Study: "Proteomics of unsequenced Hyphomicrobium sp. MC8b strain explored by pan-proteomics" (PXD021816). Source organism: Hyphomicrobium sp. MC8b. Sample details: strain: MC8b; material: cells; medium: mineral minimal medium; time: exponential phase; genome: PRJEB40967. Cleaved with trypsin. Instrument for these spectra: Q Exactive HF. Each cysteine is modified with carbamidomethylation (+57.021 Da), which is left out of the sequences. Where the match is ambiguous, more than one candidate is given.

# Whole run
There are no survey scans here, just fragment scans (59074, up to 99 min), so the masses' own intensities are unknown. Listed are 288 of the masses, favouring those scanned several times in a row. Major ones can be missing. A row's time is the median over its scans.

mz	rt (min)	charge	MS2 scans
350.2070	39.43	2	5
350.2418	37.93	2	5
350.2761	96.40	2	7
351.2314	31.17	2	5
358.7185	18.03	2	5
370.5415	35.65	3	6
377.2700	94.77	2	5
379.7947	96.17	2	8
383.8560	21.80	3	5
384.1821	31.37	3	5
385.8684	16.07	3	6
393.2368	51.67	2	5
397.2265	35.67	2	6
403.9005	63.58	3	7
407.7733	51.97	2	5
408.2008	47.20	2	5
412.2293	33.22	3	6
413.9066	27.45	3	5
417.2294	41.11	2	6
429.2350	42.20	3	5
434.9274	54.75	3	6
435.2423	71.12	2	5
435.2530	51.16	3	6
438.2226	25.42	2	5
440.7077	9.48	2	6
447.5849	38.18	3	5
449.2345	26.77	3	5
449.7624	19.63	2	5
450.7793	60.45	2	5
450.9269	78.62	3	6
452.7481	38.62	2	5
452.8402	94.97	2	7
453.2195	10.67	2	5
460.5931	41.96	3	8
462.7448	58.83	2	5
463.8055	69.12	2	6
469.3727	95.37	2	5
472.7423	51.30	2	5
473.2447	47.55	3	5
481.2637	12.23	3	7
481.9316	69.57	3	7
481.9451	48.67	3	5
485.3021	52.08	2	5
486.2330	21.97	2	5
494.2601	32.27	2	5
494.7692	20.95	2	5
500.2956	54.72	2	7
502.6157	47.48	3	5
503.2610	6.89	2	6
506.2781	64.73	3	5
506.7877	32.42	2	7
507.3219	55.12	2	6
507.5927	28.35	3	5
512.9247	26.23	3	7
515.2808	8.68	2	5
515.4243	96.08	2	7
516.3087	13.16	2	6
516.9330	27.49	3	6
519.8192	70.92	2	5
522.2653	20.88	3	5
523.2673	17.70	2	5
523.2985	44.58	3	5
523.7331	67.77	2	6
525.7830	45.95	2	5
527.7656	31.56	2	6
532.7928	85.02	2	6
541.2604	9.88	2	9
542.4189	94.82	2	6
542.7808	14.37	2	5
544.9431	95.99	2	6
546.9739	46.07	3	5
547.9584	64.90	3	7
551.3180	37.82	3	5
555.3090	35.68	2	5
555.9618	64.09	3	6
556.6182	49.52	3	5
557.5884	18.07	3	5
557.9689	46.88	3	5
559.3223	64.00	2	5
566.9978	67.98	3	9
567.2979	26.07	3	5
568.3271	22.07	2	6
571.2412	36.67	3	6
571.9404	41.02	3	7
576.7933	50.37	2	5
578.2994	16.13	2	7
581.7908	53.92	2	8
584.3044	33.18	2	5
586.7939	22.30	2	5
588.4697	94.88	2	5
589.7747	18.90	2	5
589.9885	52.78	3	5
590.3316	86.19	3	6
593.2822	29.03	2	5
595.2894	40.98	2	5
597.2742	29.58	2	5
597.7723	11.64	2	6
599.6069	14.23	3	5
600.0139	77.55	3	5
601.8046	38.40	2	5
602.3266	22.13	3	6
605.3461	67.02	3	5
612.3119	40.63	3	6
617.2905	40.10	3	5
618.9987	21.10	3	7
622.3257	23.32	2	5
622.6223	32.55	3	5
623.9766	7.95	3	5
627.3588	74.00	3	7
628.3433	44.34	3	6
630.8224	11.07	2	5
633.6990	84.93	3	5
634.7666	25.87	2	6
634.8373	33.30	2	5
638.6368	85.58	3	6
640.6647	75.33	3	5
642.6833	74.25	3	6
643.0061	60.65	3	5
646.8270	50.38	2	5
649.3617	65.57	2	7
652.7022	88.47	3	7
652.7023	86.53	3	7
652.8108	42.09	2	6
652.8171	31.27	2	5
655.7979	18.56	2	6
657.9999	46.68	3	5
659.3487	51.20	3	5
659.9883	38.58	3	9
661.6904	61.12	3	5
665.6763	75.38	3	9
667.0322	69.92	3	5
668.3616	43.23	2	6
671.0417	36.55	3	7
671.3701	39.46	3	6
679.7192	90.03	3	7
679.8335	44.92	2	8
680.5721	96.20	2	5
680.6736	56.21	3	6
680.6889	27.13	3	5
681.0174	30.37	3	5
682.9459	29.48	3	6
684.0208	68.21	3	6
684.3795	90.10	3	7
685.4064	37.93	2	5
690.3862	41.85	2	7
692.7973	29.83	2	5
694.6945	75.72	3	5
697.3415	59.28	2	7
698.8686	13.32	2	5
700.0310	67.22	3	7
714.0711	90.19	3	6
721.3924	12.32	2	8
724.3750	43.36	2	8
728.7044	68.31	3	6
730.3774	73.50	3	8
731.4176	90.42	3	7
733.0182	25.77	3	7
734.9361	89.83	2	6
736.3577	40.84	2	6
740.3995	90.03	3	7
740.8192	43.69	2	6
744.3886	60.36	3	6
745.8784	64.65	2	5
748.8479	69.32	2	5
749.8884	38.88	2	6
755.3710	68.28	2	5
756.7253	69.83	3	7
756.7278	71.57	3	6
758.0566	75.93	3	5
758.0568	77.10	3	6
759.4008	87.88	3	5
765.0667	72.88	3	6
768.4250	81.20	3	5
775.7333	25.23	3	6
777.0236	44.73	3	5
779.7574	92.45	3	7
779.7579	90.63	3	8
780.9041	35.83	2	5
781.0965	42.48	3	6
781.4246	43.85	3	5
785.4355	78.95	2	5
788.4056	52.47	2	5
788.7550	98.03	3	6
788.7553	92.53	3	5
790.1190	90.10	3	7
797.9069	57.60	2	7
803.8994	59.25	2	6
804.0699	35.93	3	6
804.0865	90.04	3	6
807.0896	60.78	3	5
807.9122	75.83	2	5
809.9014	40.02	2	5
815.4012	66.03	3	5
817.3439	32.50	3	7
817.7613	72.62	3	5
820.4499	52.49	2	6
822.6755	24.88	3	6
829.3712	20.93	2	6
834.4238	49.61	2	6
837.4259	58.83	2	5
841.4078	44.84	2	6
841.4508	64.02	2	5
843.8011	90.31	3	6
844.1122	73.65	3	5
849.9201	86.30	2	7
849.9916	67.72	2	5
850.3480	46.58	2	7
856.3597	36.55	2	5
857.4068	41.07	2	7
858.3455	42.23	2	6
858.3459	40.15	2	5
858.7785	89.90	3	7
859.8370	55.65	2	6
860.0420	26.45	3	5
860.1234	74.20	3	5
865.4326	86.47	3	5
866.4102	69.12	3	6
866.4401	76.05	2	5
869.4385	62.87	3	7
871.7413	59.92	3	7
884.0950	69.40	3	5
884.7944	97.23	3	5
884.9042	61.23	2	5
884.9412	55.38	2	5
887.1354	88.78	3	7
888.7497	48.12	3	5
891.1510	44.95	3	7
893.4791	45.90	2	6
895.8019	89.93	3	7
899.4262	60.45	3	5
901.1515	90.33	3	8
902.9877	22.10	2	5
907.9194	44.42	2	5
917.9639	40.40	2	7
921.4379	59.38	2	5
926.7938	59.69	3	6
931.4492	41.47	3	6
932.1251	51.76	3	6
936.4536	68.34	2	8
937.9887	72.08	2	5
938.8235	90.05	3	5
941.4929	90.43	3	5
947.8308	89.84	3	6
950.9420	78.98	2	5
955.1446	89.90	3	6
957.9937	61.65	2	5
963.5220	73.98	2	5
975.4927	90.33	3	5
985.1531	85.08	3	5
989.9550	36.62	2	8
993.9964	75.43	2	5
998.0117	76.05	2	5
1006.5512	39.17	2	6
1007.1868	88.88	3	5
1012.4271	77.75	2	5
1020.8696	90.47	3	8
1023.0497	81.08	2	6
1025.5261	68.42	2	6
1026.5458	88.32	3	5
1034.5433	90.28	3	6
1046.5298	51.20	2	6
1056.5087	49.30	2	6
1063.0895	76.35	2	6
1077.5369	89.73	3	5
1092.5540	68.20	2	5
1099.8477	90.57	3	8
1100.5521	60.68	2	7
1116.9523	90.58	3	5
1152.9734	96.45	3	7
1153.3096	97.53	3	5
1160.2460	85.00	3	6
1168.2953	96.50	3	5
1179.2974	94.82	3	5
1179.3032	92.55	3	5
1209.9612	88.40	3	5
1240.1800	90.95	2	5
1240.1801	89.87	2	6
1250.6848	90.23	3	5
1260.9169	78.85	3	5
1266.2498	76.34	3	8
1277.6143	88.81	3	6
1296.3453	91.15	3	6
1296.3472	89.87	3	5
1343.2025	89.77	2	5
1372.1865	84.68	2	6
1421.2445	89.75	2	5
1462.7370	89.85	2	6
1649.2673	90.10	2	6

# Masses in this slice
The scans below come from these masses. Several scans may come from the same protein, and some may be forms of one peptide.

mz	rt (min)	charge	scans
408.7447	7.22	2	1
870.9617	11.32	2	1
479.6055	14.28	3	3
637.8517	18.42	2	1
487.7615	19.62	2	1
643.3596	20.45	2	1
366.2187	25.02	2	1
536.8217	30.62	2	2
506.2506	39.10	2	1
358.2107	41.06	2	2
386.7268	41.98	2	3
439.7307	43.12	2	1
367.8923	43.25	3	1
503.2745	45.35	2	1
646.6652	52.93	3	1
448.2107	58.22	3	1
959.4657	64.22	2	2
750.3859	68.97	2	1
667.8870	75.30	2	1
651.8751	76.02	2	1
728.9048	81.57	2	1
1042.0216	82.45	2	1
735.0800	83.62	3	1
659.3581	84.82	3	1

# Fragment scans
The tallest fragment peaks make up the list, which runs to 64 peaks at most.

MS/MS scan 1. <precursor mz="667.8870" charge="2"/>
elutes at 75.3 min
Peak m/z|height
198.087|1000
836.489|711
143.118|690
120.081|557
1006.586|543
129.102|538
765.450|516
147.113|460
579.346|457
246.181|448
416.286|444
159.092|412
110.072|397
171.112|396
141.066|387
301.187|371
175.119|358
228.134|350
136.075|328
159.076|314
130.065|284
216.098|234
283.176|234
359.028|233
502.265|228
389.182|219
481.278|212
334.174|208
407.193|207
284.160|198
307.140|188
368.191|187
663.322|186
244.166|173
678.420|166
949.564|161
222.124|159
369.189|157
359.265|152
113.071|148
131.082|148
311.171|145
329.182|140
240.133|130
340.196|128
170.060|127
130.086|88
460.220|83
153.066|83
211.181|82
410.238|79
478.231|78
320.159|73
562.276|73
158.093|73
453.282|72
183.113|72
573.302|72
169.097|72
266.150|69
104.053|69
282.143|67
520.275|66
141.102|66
Matches:
1) GTGLGLASVYGIVK: confident
Identified fragments:
ion	m/z
y1-H2O	129.102
y1-NH3	130.086
a2	131.082
imm. Y	136.075
b2-H2O	141.066
internal-GL-CO	143.118
y1	147.113
b2	159.076
internal-GL	171.112
b3-H2O	198.087
b3	216.098
internal-GLG	228.134
y2	246.181
a4	301.187
b4-H2O	311.171
internal-VYG	320.159
b4	329.182
internal-YGI	334.174
y3	359.265
b5-H2O	368.191
internal-SVYG	407.193
y8-NH3++	410.238
y4	416.286
b6-H2O	481.278
y5	579.346
y6	678.420
y7	765.450
y8	836.489
y9	949.564
y10	1006.586

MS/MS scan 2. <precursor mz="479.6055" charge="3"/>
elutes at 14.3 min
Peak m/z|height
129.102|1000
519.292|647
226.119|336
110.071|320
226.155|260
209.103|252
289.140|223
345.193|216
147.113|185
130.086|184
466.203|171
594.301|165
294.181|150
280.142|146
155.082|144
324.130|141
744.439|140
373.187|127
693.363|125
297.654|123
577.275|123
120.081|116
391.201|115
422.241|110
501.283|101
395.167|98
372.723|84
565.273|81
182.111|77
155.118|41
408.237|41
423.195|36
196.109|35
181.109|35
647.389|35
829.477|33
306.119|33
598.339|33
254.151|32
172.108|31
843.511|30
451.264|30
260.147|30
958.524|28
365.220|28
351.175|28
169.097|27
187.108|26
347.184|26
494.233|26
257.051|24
Matches: no confident match

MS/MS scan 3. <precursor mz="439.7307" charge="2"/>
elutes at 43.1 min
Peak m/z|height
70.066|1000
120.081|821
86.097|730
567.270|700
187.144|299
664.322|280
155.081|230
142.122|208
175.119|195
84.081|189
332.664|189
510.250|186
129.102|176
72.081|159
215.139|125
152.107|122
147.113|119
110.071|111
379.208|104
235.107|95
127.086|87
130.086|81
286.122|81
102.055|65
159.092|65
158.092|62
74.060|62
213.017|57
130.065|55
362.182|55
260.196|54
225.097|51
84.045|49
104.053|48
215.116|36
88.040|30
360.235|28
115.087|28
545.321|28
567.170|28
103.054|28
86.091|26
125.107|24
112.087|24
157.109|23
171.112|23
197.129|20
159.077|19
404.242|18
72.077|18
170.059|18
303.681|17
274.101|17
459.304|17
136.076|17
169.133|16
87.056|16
Matches:
1) LTPGMFGR: likely
Identified fragments:
ion	m/z
imm. P	70.066
imm. T	74.060
imm. L/I	86.097
imm. M	104.053
imm. R-NH3	112.087
imm. F	120.081
internal-PG-CO	127.086
internal-PG	155.081
y1-H2O	157.109
y1-NH3	158.092
y1	175.119
a2	187.144
b2-H2O	197.129
y2-NH3	215.116
b2	215.139
internal-PGM	286.122
y6++	332.664
y3-NH3	362.182
y3	379.208
y4	510.250
y5	567.270
y6	664.322

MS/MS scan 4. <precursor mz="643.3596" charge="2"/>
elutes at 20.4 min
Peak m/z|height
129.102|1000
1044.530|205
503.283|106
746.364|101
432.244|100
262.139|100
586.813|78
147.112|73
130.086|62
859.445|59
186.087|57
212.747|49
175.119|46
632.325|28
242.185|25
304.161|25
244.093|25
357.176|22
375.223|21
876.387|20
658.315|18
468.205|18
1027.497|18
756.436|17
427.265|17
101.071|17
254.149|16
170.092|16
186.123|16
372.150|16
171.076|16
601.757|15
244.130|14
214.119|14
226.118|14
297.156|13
Matches:
1) IKGQINEAGLDK: confident
Identified fragments:
ion	m/z
imm. Q	101.071
y1-H2O	129.102
y1-NH3	130.086
y1	147.112
internal-GQ	186.087
internal-KG	186.123
b2	242.185
internal-NE	244.093
y2-H2O	244.130
y2	262.139
internal-INE	357.176
internal-NEAG	372.150
y3	375.223
b4	427.265
y4	432.244
y5	503.283
y11++	586.813
y6	632.325
y7	746.364
y8	859.445
y10-NH3	1027.497
y10	1044.530

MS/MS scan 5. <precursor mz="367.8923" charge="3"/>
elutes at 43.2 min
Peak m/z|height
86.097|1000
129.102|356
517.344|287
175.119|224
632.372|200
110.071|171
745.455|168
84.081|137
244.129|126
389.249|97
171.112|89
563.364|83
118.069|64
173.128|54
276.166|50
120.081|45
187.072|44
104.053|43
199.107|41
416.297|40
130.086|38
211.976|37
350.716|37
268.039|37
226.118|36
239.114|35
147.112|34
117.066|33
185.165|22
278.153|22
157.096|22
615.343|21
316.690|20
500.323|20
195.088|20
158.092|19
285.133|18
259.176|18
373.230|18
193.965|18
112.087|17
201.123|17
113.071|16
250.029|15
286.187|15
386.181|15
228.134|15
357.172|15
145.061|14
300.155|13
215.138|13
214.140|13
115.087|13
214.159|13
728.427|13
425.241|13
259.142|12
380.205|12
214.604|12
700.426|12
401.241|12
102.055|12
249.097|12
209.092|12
Matches:
1) LSGVLDKLTR: confident
Identified fragments:
ion	m/z
imm. K-NH3	84.081
imm. L/I	86.097
imm. R-NH3	112.087
internal-SG-CO	117.066
internal-GV-CO	129.102
internal-SG	145.061
internal-GV	157.096
y1-NH3	158.092
a2	173.128
y1	175.119
b2	201.123
internal-LT	215.138
internal-DK	244.129
y2-NH3	259.142
y4++	259.176
y2	276.166
y5++	316.690
y6++	373.230
y3	389.249
y4-NH3	500.323
y4	517.344
y5-NH3	615.343
y5	632.372
y6-NH3	728.427
y6	745.455

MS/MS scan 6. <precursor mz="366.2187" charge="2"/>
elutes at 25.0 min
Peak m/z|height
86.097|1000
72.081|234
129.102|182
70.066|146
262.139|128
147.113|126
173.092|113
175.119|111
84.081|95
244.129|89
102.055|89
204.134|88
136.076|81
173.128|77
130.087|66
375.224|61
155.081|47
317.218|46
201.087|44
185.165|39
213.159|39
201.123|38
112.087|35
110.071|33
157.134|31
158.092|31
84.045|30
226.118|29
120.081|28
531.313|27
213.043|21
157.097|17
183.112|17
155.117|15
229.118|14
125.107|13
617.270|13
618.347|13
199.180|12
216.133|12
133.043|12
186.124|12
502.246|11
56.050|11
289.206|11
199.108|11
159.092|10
Compared with scan 5, the neutral mass is about 370.23 Da lighter. Recurring here: scan 5's b2. Moved by the same mass: that scan's y4 to 147.113 (y1 here), y5 to 262.139 (y2 here), y6 to 375.224 (y3 here).
Matches:
1) LSGVLDK: likely
Identified fragments:
ion	m/z
imm. V	72.081
imm. K-NH3	84.081
imm. L/I	86.097
y1-H2O	129.102
y1-NH3	130.087
y1	147.113
internal-GV	157.097
a2	173.128
b2-H2O	183.112
internal-VL-CO	185.165
b2	201.123
internal-VL	213.159
internal-LD	229.118
y2-H2O	244.129
y2	262.139
y3	375.224
y5	531.313
y6	618.347

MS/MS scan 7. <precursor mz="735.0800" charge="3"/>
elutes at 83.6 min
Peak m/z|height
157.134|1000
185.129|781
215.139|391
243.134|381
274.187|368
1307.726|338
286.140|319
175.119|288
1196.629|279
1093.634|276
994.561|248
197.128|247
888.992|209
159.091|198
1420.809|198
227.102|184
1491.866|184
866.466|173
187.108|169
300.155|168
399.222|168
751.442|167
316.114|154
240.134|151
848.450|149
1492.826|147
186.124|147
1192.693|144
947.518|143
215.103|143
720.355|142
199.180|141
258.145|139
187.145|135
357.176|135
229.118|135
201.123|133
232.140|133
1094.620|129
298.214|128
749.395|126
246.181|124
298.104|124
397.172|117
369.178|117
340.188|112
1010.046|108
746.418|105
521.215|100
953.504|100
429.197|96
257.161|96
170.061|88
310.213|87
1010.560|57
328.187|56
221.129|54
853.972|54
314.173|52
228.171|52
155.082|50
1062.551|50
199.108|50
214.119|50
Matches:
1) ALLEADVALDVVKDFTEKVK: confident
Identified fragments:
ion	m/z
a2	157.134
b2	185.129
y2-H2O	228.171
y2	246.181
internal-ADV	286.140
internal-EAD-H2O	298.104
b3	298.214
internal-ALD	300.155
internal-LEA	314.173
internal-EAD	316.114
internal-LDV	328.187
internal-ADVA	357.176
internal-DVAL	399.222
internal-LEAD	429.197
y13++	746.418
y6	751.442
y7-H2O	848.450
y7	866.466
y16++	888.992
y17++	953.504
y8	994.561
y18++	1010.046
y9	1093.634
y10	1192.693
y11	1307.726
y12	1420.809
y13	1491.866

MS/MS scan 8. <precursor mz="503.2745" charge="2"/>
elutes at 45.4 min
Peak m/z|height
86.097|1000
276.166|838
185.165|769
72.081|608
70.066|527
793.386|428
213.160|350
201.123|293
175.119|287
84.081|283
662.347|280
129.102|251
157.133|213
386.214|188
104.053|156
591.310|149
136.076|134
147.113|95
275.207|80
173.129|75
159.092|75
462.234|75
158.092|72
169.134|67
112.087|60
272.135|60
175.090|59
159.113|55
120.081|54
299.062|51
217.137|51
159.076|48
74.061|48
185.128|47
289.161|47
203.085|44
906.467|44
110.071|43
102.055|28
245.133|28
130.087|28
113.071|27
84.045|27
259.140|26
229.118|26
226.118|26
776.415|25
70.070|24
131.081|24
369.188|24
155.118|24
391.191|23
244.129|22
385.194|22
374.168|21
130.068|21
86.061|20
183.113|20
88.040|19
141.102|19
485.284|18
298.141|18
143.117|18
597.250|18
Matches:
1) VLMASLDTR: confident
Identified fragments:
ion	m/z
imm. V	72.081
imm. T	74.061
imm. L/I	86.097
imm. D	88.040
imm. M	104.053
imm. R-NH3	112.087
internal-AS-CO	131.081
y1-NH3	158.092
internal-AS	159.076
internal-SL-CO	173.129
internal-MA-CO	175.090
y1	175.119
internal-SL-H2O	183.113
a2	185.165
internal-SL	201.123
internal-MA	203.085
b2	213.160
internal-LM-CO	217.137
internal-LD	229.118
y4-NH3++	244.129
internal-LM	245.133
y2-NH3	259.140
y2	276.166
y3-NH3	374.168
y3	391.191
y5	591.310
y6	662.347
y7	793.386
y8	906.467

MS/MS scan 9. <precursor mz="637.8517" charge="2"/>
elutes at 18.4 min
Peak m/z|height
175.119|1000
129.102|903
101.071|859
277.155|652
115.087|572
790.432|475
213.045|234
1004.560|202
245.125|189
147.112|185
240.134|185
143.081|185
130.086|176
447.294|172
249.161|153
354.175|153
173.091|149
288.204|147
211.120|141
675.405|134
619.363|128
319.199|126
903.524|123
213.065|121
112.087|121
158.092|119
Matches:
1) AAQTIDVEKATK: confident
Identified fragments:
ion	m/z
imm. Q	101.071
a2	115.087
y1-H2O	129.102
y1-NH3	130.086
b2	143.081
y1	147.112
y3	319.199
b4-H2O	354.175
y4	447.294
y6	675.405
y7	790.432
y8	903.524
y9	1004.560

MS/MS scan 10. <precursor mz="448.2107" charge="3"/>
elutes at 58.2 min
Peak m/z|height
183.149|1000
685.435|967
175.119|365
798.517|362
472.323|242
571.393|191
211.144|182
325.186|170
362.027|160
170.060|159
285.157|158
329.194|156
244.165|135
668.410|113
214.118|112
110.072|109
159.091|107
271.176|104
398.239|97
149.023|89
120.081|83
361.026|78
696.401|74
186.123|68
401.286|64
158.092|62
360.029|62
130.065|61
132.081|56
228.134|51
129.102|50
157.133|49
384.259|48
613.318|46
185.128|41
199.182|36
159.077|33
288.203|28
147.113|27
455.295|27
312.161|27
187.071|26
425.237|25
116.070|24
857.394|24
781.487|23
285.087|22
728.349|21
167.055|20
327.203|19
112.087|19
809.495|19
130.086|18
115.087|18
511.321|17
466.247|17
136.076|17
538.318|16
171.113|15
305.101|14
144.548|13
Matches:
1) WDALEDFHPGR: probable
Identified fragments:
ion	m/z
imm. H	110.072
imm. R-NH3	112.087
imm. F	120.081
y1-NH3	158.092
imm. W	159.091
y1	175.119
y3-NH3	312.161
y3	329.194
y4	466.247
y5	613.318
y6	728.349
y7	857.394

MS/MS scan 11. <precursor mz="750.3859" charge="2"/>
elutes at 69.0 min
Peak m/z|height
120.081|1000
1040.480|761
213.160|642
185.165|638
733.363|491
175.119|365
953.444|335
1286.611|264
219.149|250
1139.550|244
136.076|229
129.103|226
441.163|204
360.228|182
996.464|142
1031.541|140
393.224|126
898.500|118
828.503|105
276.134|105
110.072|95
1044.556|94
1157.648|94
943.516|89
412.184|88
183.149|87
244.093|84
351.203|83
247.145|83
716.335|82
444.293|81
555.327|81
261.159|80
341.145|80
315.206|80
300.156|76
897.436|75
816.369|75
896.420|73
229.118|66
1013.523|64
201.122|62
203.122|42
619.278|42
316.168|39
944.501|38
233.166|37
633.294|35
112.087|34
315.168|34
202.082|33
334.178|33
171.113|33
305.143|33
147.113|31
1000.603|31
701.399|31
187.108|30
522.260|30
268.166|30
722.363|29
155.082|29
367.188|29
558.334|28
Matches:
1) VIFVSGYPNEAFR via the M+1 peak: probable
Identified fragments:
ion	m/z
imm. R-NH3	112.087
imm. F	120.081
imm. Y	136.076
y1	175.119
a2	185.165
internal-VS	187.108
b2	213.160
internal-FV-CO	219.149
internal-IF-CO	233.166
internal-NE	244.093
internal-FV	247.145
internal-IF	261.159
internal-FVS-H2O	316.168
internal-FVS	334.178
internal-PNE	341.145
b3	360.228
y6++	367.188
y3	393.224
internal-PNEA	412.184
y4	522.260
y5-NH3	619.278
y6-NH3	716.335
y6	733.363
y7	896.420
y8	953.444
y9	1040.480
y10	1139.550
y11	1286.611

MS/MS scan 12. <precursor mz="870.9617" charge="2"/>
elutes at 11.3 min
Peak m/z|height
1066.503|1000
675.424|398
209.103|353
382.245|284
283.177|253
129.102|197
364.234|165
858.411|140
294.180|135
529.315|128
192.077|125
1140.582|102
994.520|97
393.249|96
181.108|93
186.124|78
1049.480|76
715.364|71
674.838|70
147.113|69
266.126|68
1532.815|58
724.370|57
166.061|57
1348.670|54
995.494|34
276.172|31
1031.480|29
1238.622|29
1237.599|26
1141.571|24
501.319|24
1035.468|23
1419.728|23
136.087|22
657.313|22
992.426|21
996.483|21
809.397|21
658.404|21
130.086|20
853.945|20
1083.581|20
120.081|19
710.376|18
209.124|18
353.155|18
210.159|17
Matches: none found

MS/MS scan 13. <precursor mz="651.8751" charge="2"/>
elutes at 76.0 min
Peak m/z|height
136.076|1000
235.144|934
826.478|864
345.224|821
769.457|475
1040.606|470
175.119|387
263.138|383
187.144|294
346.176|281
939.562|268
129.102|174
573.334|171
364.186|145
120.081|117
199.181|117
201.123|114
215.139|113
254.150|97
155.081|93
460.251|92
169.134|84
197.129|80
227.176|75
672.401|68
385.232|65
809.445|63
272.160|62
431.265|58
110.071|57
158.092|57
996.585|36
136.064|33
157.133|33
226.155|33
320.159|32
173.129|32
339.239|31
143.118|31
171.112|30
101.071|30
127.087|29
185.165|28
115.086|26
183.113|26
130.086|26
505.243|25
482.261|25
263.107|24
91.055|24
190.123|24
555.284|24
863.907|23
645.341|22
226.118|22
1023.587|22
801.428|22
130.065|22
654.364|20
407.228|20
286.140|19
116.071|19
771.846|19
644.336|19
Matches:
1) YVTIGPLVDGLR: probable
Identified fragments:
ion	m/z
internal-GP-CO	127.087
imm. Y	136.076
internal-IG-CO	143.118
internal-GP	155.081
y1-NH3	158.092
internal-IG	171.112
internal-VT-CO	173.129
y1	175.119
internal-VT-H2O	183.113
internal-TI-CO	187.144
internal-TI-H2O	197.129
internal-VT	201.123
internal-TI	215.139
a2	235.144
internal-TIG-H2O	254.150
b2	263.138
internal-TIG	272.160
internal-DGL	286.140
y3	345.224
b3-H2O	346.176
b3	364.186
y7++	385.232
y4	460.251
internal-PLVDG	482.261
y6	672.401
y7	769.457
y8-NH3	809.445
y8	826.478
y9	939.562
y10-NH3	1023.587
y10	1040.606

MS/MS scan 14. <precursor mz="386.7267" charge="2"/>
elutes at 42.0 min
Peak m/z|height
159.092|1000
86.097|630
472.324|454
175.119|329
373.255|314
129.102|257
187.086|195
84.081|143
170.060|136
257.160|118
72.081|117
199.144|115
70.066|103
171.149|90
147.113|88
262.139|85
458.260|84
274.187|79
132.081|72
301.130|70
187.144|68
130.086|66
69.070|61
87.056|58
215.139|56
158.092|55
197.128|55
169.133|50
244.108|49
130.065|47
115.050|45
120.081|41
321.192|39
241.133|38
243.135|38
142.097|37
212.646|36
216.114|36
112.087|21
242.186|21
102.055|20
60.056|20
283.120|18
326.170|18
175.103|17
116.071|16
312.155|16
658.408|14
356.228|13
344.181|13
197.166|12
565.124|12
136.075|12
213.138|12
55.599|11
Matches:
1) GGWVVVR: confident
Identified fragments:
ion	m/z
imm. V	72.081
a2	87.056
imm. R-NH3	112.087
b2	115.050
y1-NH3	158.092
imm. W	159.092
internal-VV-CO	171.149
y1	175.119
internal-VV	199.144
internal-GW-CO	216.114
internal-GW	244.108
y2-NH3	257.160
y2	274.187
b3-H2O	283.120
b3	301.130
y5-NH3++	321.192
y3-NH3	356.228
y3	373.255
y4	472.324
y5	658.408

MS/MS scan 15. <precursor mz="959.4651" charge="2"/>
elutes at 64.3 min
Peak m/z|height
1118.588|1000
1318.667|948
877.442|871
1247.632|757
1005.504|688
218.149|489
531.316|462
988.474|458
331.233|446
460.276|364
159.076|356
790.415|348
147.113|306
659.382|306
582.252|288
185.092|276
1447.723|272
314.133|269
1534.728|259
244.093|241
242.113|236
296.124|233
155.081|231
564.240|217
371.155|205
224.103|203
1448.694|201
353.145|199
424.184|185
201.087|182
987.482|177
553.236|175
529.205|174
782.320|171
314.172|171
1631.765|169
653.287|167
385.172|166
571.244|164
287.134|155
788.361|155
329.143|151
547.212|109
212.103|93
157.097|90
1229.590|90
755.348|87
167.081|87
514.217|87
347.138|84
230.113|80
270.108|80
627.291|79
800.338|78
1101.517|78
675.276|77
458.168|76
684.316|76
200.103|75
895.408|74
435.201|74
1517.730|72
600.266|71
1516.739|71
Matches: not identified

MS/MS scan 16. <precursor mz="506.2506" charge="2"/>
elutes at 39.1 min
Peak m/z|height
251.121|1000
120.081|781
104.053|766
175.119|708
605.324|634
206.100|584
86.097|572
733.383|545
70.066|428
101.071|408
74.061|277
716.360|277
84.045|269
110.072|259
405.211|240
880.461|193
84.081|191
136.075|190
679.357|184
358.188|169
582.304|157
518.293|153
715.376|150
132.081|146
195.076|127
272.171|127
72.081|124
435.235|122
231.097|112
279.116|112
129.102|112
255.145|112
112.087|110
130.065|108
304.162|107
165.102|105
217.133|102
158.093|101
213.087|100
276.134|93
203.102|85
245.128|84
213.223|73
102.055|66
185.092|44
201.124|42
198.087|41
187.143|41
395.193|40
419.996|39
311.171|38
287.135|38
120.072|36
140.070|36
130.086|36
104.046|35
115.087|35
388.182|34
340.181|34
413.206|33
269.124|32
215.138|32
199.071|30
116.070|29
Matches:
1) MFQSLTER: confident
Identified fragments:
ion	m/z
imm. T	74.061
imm. E-H2O	84.045
imm. L/I	86.097
imm. Q	101.071
imm. E	102.055
imm. M	104.053
imm. R-NH3	112.087
imm. F	120.081
y1-NH3	158.093
y1	175.119
internal-LT-CO	187.143
internal-SL	201.124
internal-TE-CO	203.102
internal-TE-H2O	213.087
internal-LT	215.138
internal-TE	231.097
a2	251.121
internal-FQ	276.134
b2	279.116
y2-NH3	287.135
y2	304.162
y6-H2O++	358.188
y3-NH3	388.182
y3	405.211
y4	518.293
y5	605.324
y6-H2O	715.376
y6-NH3	716.360
y6	733.383

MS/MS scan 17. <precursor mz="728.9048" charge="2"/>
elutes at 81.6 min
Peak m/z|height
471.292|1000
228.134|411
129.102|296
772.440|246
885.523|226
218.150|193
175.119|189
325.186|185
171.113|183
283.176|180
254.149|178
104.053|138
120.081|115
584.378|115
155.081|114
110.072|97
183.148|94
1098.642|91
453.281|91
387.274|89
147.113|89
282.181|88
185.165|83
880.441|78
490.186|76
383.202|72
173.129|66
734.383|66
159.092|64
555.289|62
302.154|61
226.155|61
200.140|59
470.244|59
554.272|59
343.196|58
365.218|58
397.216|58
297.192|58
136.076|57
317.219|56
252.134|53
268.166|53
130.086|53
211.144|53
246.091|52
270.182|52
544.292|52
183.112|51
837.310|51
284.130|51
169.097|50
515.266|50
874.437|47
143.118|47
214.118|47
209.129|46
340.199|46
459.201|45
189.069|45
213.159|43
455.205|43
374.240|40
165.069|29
Matches:
1) LGGMGGVLGMLPGVAK: confident
Identified fragments:
ion	m/z
imm. M	104.053
y1-H2O	129.102
y1-NH3	130.086
a2	143.118
y1	147.113
internal-PG	155.081
b2	171.113
internal-LP-CO	183.148
internal-VL-CO	185.165
internal-GM	189.069
a3	200.140
internal-LP	211.144
internal-VL	213.159
internal-GGV	214.118
y2	218.150
b3	228.134
internal-GGM	246.091
internal-PGV	254.149
internal-LPG	268.166
internal-GVL	270.182
internal-LGM	302.154
y3	317.219
internal-PGVA	325.186
y4	374.240
b6-H2O	455.205
y5	471.292
b7-H2O	554.272
y6	584.378
y8	772.440
y9	885.523
y12	1098.642

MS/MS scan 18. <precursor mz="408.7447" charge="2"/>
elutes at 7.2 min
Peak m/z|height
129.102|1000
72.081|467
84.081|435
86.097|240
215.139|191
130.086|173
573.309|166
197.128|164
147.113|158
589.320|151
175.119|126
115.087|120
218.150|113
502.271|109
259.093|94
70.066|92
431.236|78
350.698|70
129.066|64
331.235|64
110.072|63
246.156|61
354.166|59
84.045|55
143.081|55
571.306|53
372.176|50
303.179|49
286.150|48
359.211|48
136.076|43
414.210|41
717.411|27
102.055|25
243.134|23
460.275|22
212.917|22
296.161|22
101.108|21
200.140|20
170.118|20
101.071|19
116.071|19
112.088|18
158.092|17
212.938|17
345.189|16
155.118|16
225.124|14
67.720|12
Matches:
1) VKEELAK: probable
Identified fragments:
ion	m/z
imm. V	72.081
imm. E-H2O	84.045
imm. K-NH3	84.081
imm. L/I	86.097
imm. K	101.108
imm. E	102.055
y1-H2O	129.102
y1-NH3	130.086
y1	147.113
y2-H2O	200.140
y2	218.150
y3	331.235
y6-NH3++	350.698
internal-EEL-H2O	354.166
y6++	359.211
internal-EEL	372.176
y4	460.275
y5-H2O	571.306
y5	589.320
y6	717.411

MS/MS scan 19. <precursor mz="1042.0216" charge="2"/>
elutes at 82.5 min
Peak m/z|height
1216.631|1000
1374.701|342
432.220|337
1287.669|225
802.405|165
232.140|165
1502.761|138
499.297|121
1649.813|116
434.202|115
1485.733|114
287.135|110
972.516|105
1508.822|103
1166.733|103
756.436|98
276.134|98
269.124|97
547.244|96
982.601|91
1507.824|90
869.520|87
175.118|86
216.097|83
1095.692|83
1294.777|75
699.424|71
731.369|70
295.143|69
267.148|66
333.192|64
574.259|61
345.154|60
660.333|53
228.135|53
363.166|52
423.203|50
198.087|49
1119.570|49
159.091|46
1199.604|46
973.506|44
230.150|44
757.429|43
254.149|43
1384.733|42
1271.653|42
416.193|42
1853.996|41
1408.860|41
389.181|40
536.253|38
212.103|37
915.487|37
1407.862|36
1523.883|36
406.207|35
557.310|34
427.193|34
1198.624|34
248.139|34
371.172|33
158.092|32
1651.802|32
Matches:
1) ASQFFQSAPFGIAALDAEGR: probable
Identified fragments:
ion	m/z
y1-NH3	158.092
y1	175.118
internal-SQ-H2O	198.087
internal-SQ	216.097
y2	232.140
internal-QF-CO	248.139
internal-FF-CO	267.148
b3-H2O	269.124
internal-QF	276.134
b3	287.135
internal-FF	295.143
internal-SQF-H2O	345.154
internal-SQF	363.166
a4	406.207
b4-H2O	416.193
internal-QFF	423.203
y4	432.220
b4	434.202
y5	547.244
internal-PFGIAA	557.310
y6	660.333
y7	731.369
y8	802.405
y9	915.487
y10	972.516
y11	1119.570
y12-H2O	1198.624
y12-NH3	1199.604
y12	1216.631
y13	1287.669
y14	1374.701
y15-NH3	1485.733
y15	1502.761
y16	1649.813
b16	1651.802

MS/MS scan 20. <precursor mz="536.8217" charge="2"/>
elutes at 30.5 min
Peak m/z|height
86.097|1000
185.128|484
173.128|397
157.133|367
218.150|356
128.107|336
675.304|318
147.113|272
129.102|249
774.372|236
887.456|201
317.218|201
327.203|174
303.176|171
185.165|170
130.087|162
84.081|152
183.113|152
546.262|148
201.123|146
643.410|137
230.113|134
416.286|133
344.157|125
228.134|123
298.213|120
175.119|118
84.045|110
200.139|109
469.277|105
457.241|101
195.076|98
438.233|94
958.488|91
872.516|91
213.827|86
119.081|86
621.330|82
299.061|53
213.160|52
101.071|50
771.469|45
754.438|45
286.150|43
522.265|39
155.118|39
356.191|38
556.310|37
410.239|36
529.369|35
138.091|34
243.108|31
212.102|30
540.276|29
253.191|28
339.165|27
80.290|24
Matches:
1) VTTQNLVVAK: confident
Identified fragments:
ion	m/z
imm. Q-NH3	84.045
imm. K-NH3	84.081
imm. L/I	86.097
imm. Q	101.071
y1-H2O	129.102
y1-NH3	130.087
y1	147.113
a2	173.128
b2-H2O	183.113
y2-H2O	200.139
b2	201.123
y2	218.150
y3	317.218
internal-NLV	327.203
internal-TQN	344.157
internal-QNL	356.191
y4	416.286
internal-TQNL	457.241
y5	529.369
y6	643.410
y7-NH3	754.438
y7	771.469
y8	872.516
Apparently also in the isolation window: IALVENEQR (2+, m/z 536.29): y1 175.119, b2 185.128, b3 298.213, y2 303.176, y4 546.262, y5 675.304, y6 774.372, y7 887.456, y8 958.488

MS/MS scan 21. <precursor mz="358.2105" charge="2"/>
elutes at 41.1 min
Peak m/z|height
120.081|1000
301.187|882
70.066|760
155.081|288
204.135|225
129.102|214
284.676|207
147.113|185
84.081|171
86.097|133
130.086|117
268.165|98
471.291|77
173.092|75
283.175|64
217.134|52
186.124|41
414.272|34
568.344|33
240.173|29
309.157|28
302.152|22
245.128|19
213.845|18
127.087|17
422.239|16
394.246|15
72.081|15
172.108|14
Matches:
1) FPGLPGK: confident
Identified fragments:
ion	m/z
imm. P	70.066
imm. K-NH3	84.081
imm. L/I	86.097
imm. F	120.081
internal-PG-CO	127.087
y1-H2O	129.102
y1-NH3	130.086
y1	147.113
internal-PG	155.081
y2-H2O	186.124
y2	204.135
a2	217.134
b2	245.128
internal-PGL	268.165
y3-H2O	283.175
y6++	284.676
y3	301.187
b3	302.152
y4	414.272
internal-PGLPG	422.239
y5	471.291
y6	568.344

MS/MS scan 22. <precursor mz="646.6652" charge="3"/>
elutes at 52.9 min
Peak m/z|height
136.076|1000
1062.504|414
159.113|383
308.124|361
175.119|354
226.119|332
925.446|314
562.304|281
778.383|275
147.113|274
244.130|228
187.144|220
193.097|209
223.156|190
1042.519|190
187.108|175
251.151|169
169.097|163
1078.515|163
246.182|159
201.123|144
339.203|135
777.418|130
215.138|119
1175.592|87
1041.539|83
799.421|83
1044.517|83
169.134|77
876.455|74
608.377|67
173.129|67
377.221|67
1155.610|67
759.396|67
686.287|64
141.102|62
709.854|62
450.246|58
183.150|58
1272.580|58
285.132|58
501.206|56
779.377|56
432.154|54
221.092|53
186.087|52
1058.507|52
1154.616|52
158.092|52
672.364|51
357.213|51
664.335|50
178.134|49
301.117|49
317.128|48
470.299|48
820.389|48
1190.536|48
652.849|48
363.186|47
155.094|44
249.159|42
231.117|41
Matches:
1) VSGYLDKIHFTDGQMVK: confident
Identified fragments:
ion	m/z
imm. Y	136.076
y1	147.113
internal-GQ-CO	158.092
a2	159.113
b2-H2O	169.097
internal-GQ	186.087
b2	187.108
internal-GY-CO	193.097
internal-GY	221.092
internal-IH-CO	223.156
b3-H2O	226.119
internal-MV	231.117
b3	244.130
y2	246.182
internal-IH	251.151
internal-DGQ	301.117
internal-SGY	308.124
internal-GQM	317.128
internal-LDK	357.213
y3	377.221
internal-DGQM	432.154
internal-LDKI	470.299
internal-HFTD	501.206
y5	562.304
y12++	709.854
y7	778.383
y15++	876.455
y8	925.446
y9	1062.504
y10	1175.592

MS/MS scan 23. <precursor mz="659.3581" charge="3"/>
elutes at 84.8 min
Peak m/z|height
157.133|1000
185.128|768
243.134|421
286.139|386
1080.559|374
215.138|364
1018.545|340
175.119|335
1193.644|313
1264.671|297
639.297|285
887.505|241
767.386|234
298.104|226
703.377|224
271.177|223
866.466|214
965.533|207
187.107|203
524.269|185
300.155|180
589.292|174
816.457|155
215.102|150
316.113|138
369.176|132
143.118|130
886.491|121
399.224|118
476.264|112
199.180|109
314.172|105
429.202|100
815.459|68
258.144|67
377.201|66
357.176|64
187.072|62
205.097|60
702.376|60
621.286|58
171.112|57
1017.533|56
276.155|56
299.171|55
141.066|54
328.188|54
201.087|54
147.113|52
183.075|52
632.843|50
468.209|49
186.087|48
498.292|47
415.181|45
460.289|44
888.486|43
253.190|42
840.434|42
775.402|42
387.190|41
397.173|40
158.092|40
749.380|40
Relative to scan 7, the neutral mass is about 227.17 Da lighter. Recurring here: scan 7's b2. Shifted by that mass: that scan's y6 to 524.269 (y4 here), y7 to 639.297 (y5 here), y8 to 767.386 (y6 here), y9 to 866.466 (y7 here), y10 to 965.533 (y8 here).
Matches:
1) ALLEADVALDVVKDFTEK: confident
Identified fragments:
ion	m/z
internal-VA-CO	143.118
y1	147.113
a2	157.133
internal-VA	171.112
internal-EA-H2O	183.075
b2	185.128
internal-AD	187.072
internal-DV-CO	187.107
internal-EA	201.087
internal-DV	215.102
internal-LE-CO	215.138
internal-LE	243.134
y2-H2O	258.144
y2	276.155
internal-ADV	286.139
internal-EAD-H2O	298.104
internal-ALD	300.155
internal-LEA	314.172
internal-EAD	316.113
internal-LDV	328.188
internal-ADVA	357.176
y3	377.201
internal-DVAL	399.224
internal-EADV	415.181
b5	498.292
y4	524.269
y5-H2O	621.286
y11++	632.843
y5	639.297
y6-H2O	749.380
y6	767.386
y14++	775.402
y7	866.466
y8	965.533
y9	1080.559
y10	1193.644
y11	1264.671

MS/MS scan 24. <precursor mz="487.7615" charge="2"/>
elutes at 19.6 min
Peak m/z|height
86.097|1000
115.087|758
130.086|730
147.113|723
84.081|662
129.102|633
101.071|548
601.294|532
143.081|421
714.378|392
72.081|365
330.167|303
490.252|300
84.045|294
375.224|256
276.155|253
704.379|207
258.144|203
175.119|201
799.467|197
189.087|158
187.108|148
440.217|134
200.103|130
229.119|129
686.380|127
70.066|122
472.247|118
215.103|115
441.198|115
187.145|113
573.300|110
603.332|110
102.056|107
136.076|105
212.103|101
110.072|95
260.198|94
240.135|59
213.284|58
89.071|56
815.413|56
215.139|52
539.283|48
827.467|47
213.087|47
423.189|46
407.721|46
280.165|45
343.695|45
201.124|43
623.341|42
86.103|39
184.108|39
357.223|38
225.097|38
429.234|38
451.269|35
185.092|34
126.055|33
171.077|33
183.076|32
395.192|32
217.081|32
Against scan 9, this peptide measures about 300.18 Da lighter. Shared peaks include that scan's b2 and y1. Moved by the same mass: scan 9's y6 to 375.224 (y3 here), y7 to 490.252 (y4 here), y8 to 603.332 (y5 here), y9 to 704.379 (y6 here).
Matches:
1) AAQTIDVEK: confident
Identified fragments:
ion	m/z
imm. V	72.081
imm. E-H2O	84.045
imm. K-NH3	84.081
imm. L/I	86.097
imm. Q	101.071
imm. E	102.056
a2	115.087
y1-H2O	129.102
y1-NH3	130.086
b2	143.081
y1	147.113
internal-DV-CO	187.108
internal-TI-CO	187.145
internal-AQ	200.103
internal-ID-CO	201.124
internal-DV	215.103
internal-TI	215.139
internal-ID	229.119
y2-H2O	258.144
y2	276.155
internal-TID	330.167
y3	375.224
y7-H2O++	407.721
internal-TIDV	429.234
y4	490.252
y5	603.332
y6	704.379
y7-NH3	815.413

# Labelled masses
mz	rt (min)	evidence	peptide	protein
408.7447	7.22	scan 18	VKEELAK	histidine kinase (N0BCZ4)
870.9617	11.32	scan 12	unassigned	-
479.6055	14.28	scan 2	unassigned	-
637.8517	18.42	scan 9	AAQTIDVEKATK	ffh
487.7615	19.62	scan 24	AAQTIDVEK	ffh
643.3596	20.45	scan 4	IKGQINEAGLDK	ffh
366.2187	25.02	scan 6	LSGVLDK (uncertain)	ffh, if the peptide is right
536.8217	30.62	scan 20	VTTQNLVVAK	rplC
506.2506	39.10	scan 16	MFQSLTER	ffh
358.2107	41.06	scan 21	FPGLPGK	ffh
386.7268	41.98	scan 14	GGWVVVR	rplC
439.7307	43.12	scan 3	LTPGMFGR (uncertain)	RND family efflux transporter, MFP subunit (A0A1I7NWV2), if the peptide is right
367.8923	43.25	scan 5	LSGVLDKLTR	ffh
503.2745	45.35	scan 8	VLMASLDTR	ffh
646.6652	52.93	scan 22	VSGYLDKIHFTDGQMVK	RND family efflux transporter, MFP subunit (A0A1I7NWV2)
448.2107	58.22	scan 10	WDALEDFHPGR	ffh
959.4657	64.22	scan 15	unassigned	-
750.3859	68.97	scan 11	VIFVSGYPNEAFR via the M+1 peak	histidine kinase (N0BCZ4)
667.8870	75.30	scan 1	GTGLGLASVYGIVK	histidine kinase (N0BCZ4)
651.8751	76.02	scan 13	YVTIGPLVDGLR	RND family efflux transporter, MFP subunit (A0A1I7NWV2)
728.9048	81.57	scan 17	LGGMGGVLGMLPGVAK	ffh
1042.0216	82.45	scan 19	ASQFFQSAPFGIAALDAEGR	a variant or close relative of histidine kinase (N0BCZ4)
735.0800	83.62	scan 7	ALLEADVALDVVKDFTEKVK	ffh
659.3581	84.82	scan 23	ALLEADVALDVVKDFTEK	ffh

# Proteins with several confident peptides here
- Scans 1, 11, 18 and 19: 4 peptides of histidine kinase (HYPDE_33643, N0BCZ4, Hyphomicrobium denitrificans) or of its close relatives.
- Scans 4, 5, 7, 8, 9, 10, 16, 17, 21, 23 and 24: 11 peptides of Signal recognition particle protein (ffh, A0A1I7NSS1, Hyphomicrobium facile). These scans cover residues 1-18, 37-56, 132-140, 279-289, 307-318, 343-370 and 521-527 of its 529 residues. Scan 6 may belong here too.
- Scans 13 and 22: 2 peptides of RND family efflux transporter, MFP subunit (SAMN04488557_4173, A0A1I7NWV2, Hyphomicrobium facile). These scans cover residues 122-138 and 390-401 of its 446 residues. Scan 3 may belong here too.
- Scans 14 and 20: 2 peptides of Large ribosomal subunit protein uL3 (rplC, A0A1I7NCT9, Hyphomicrobium facile). These scans cover residues 171-180 and 199-205 of its 233 residues.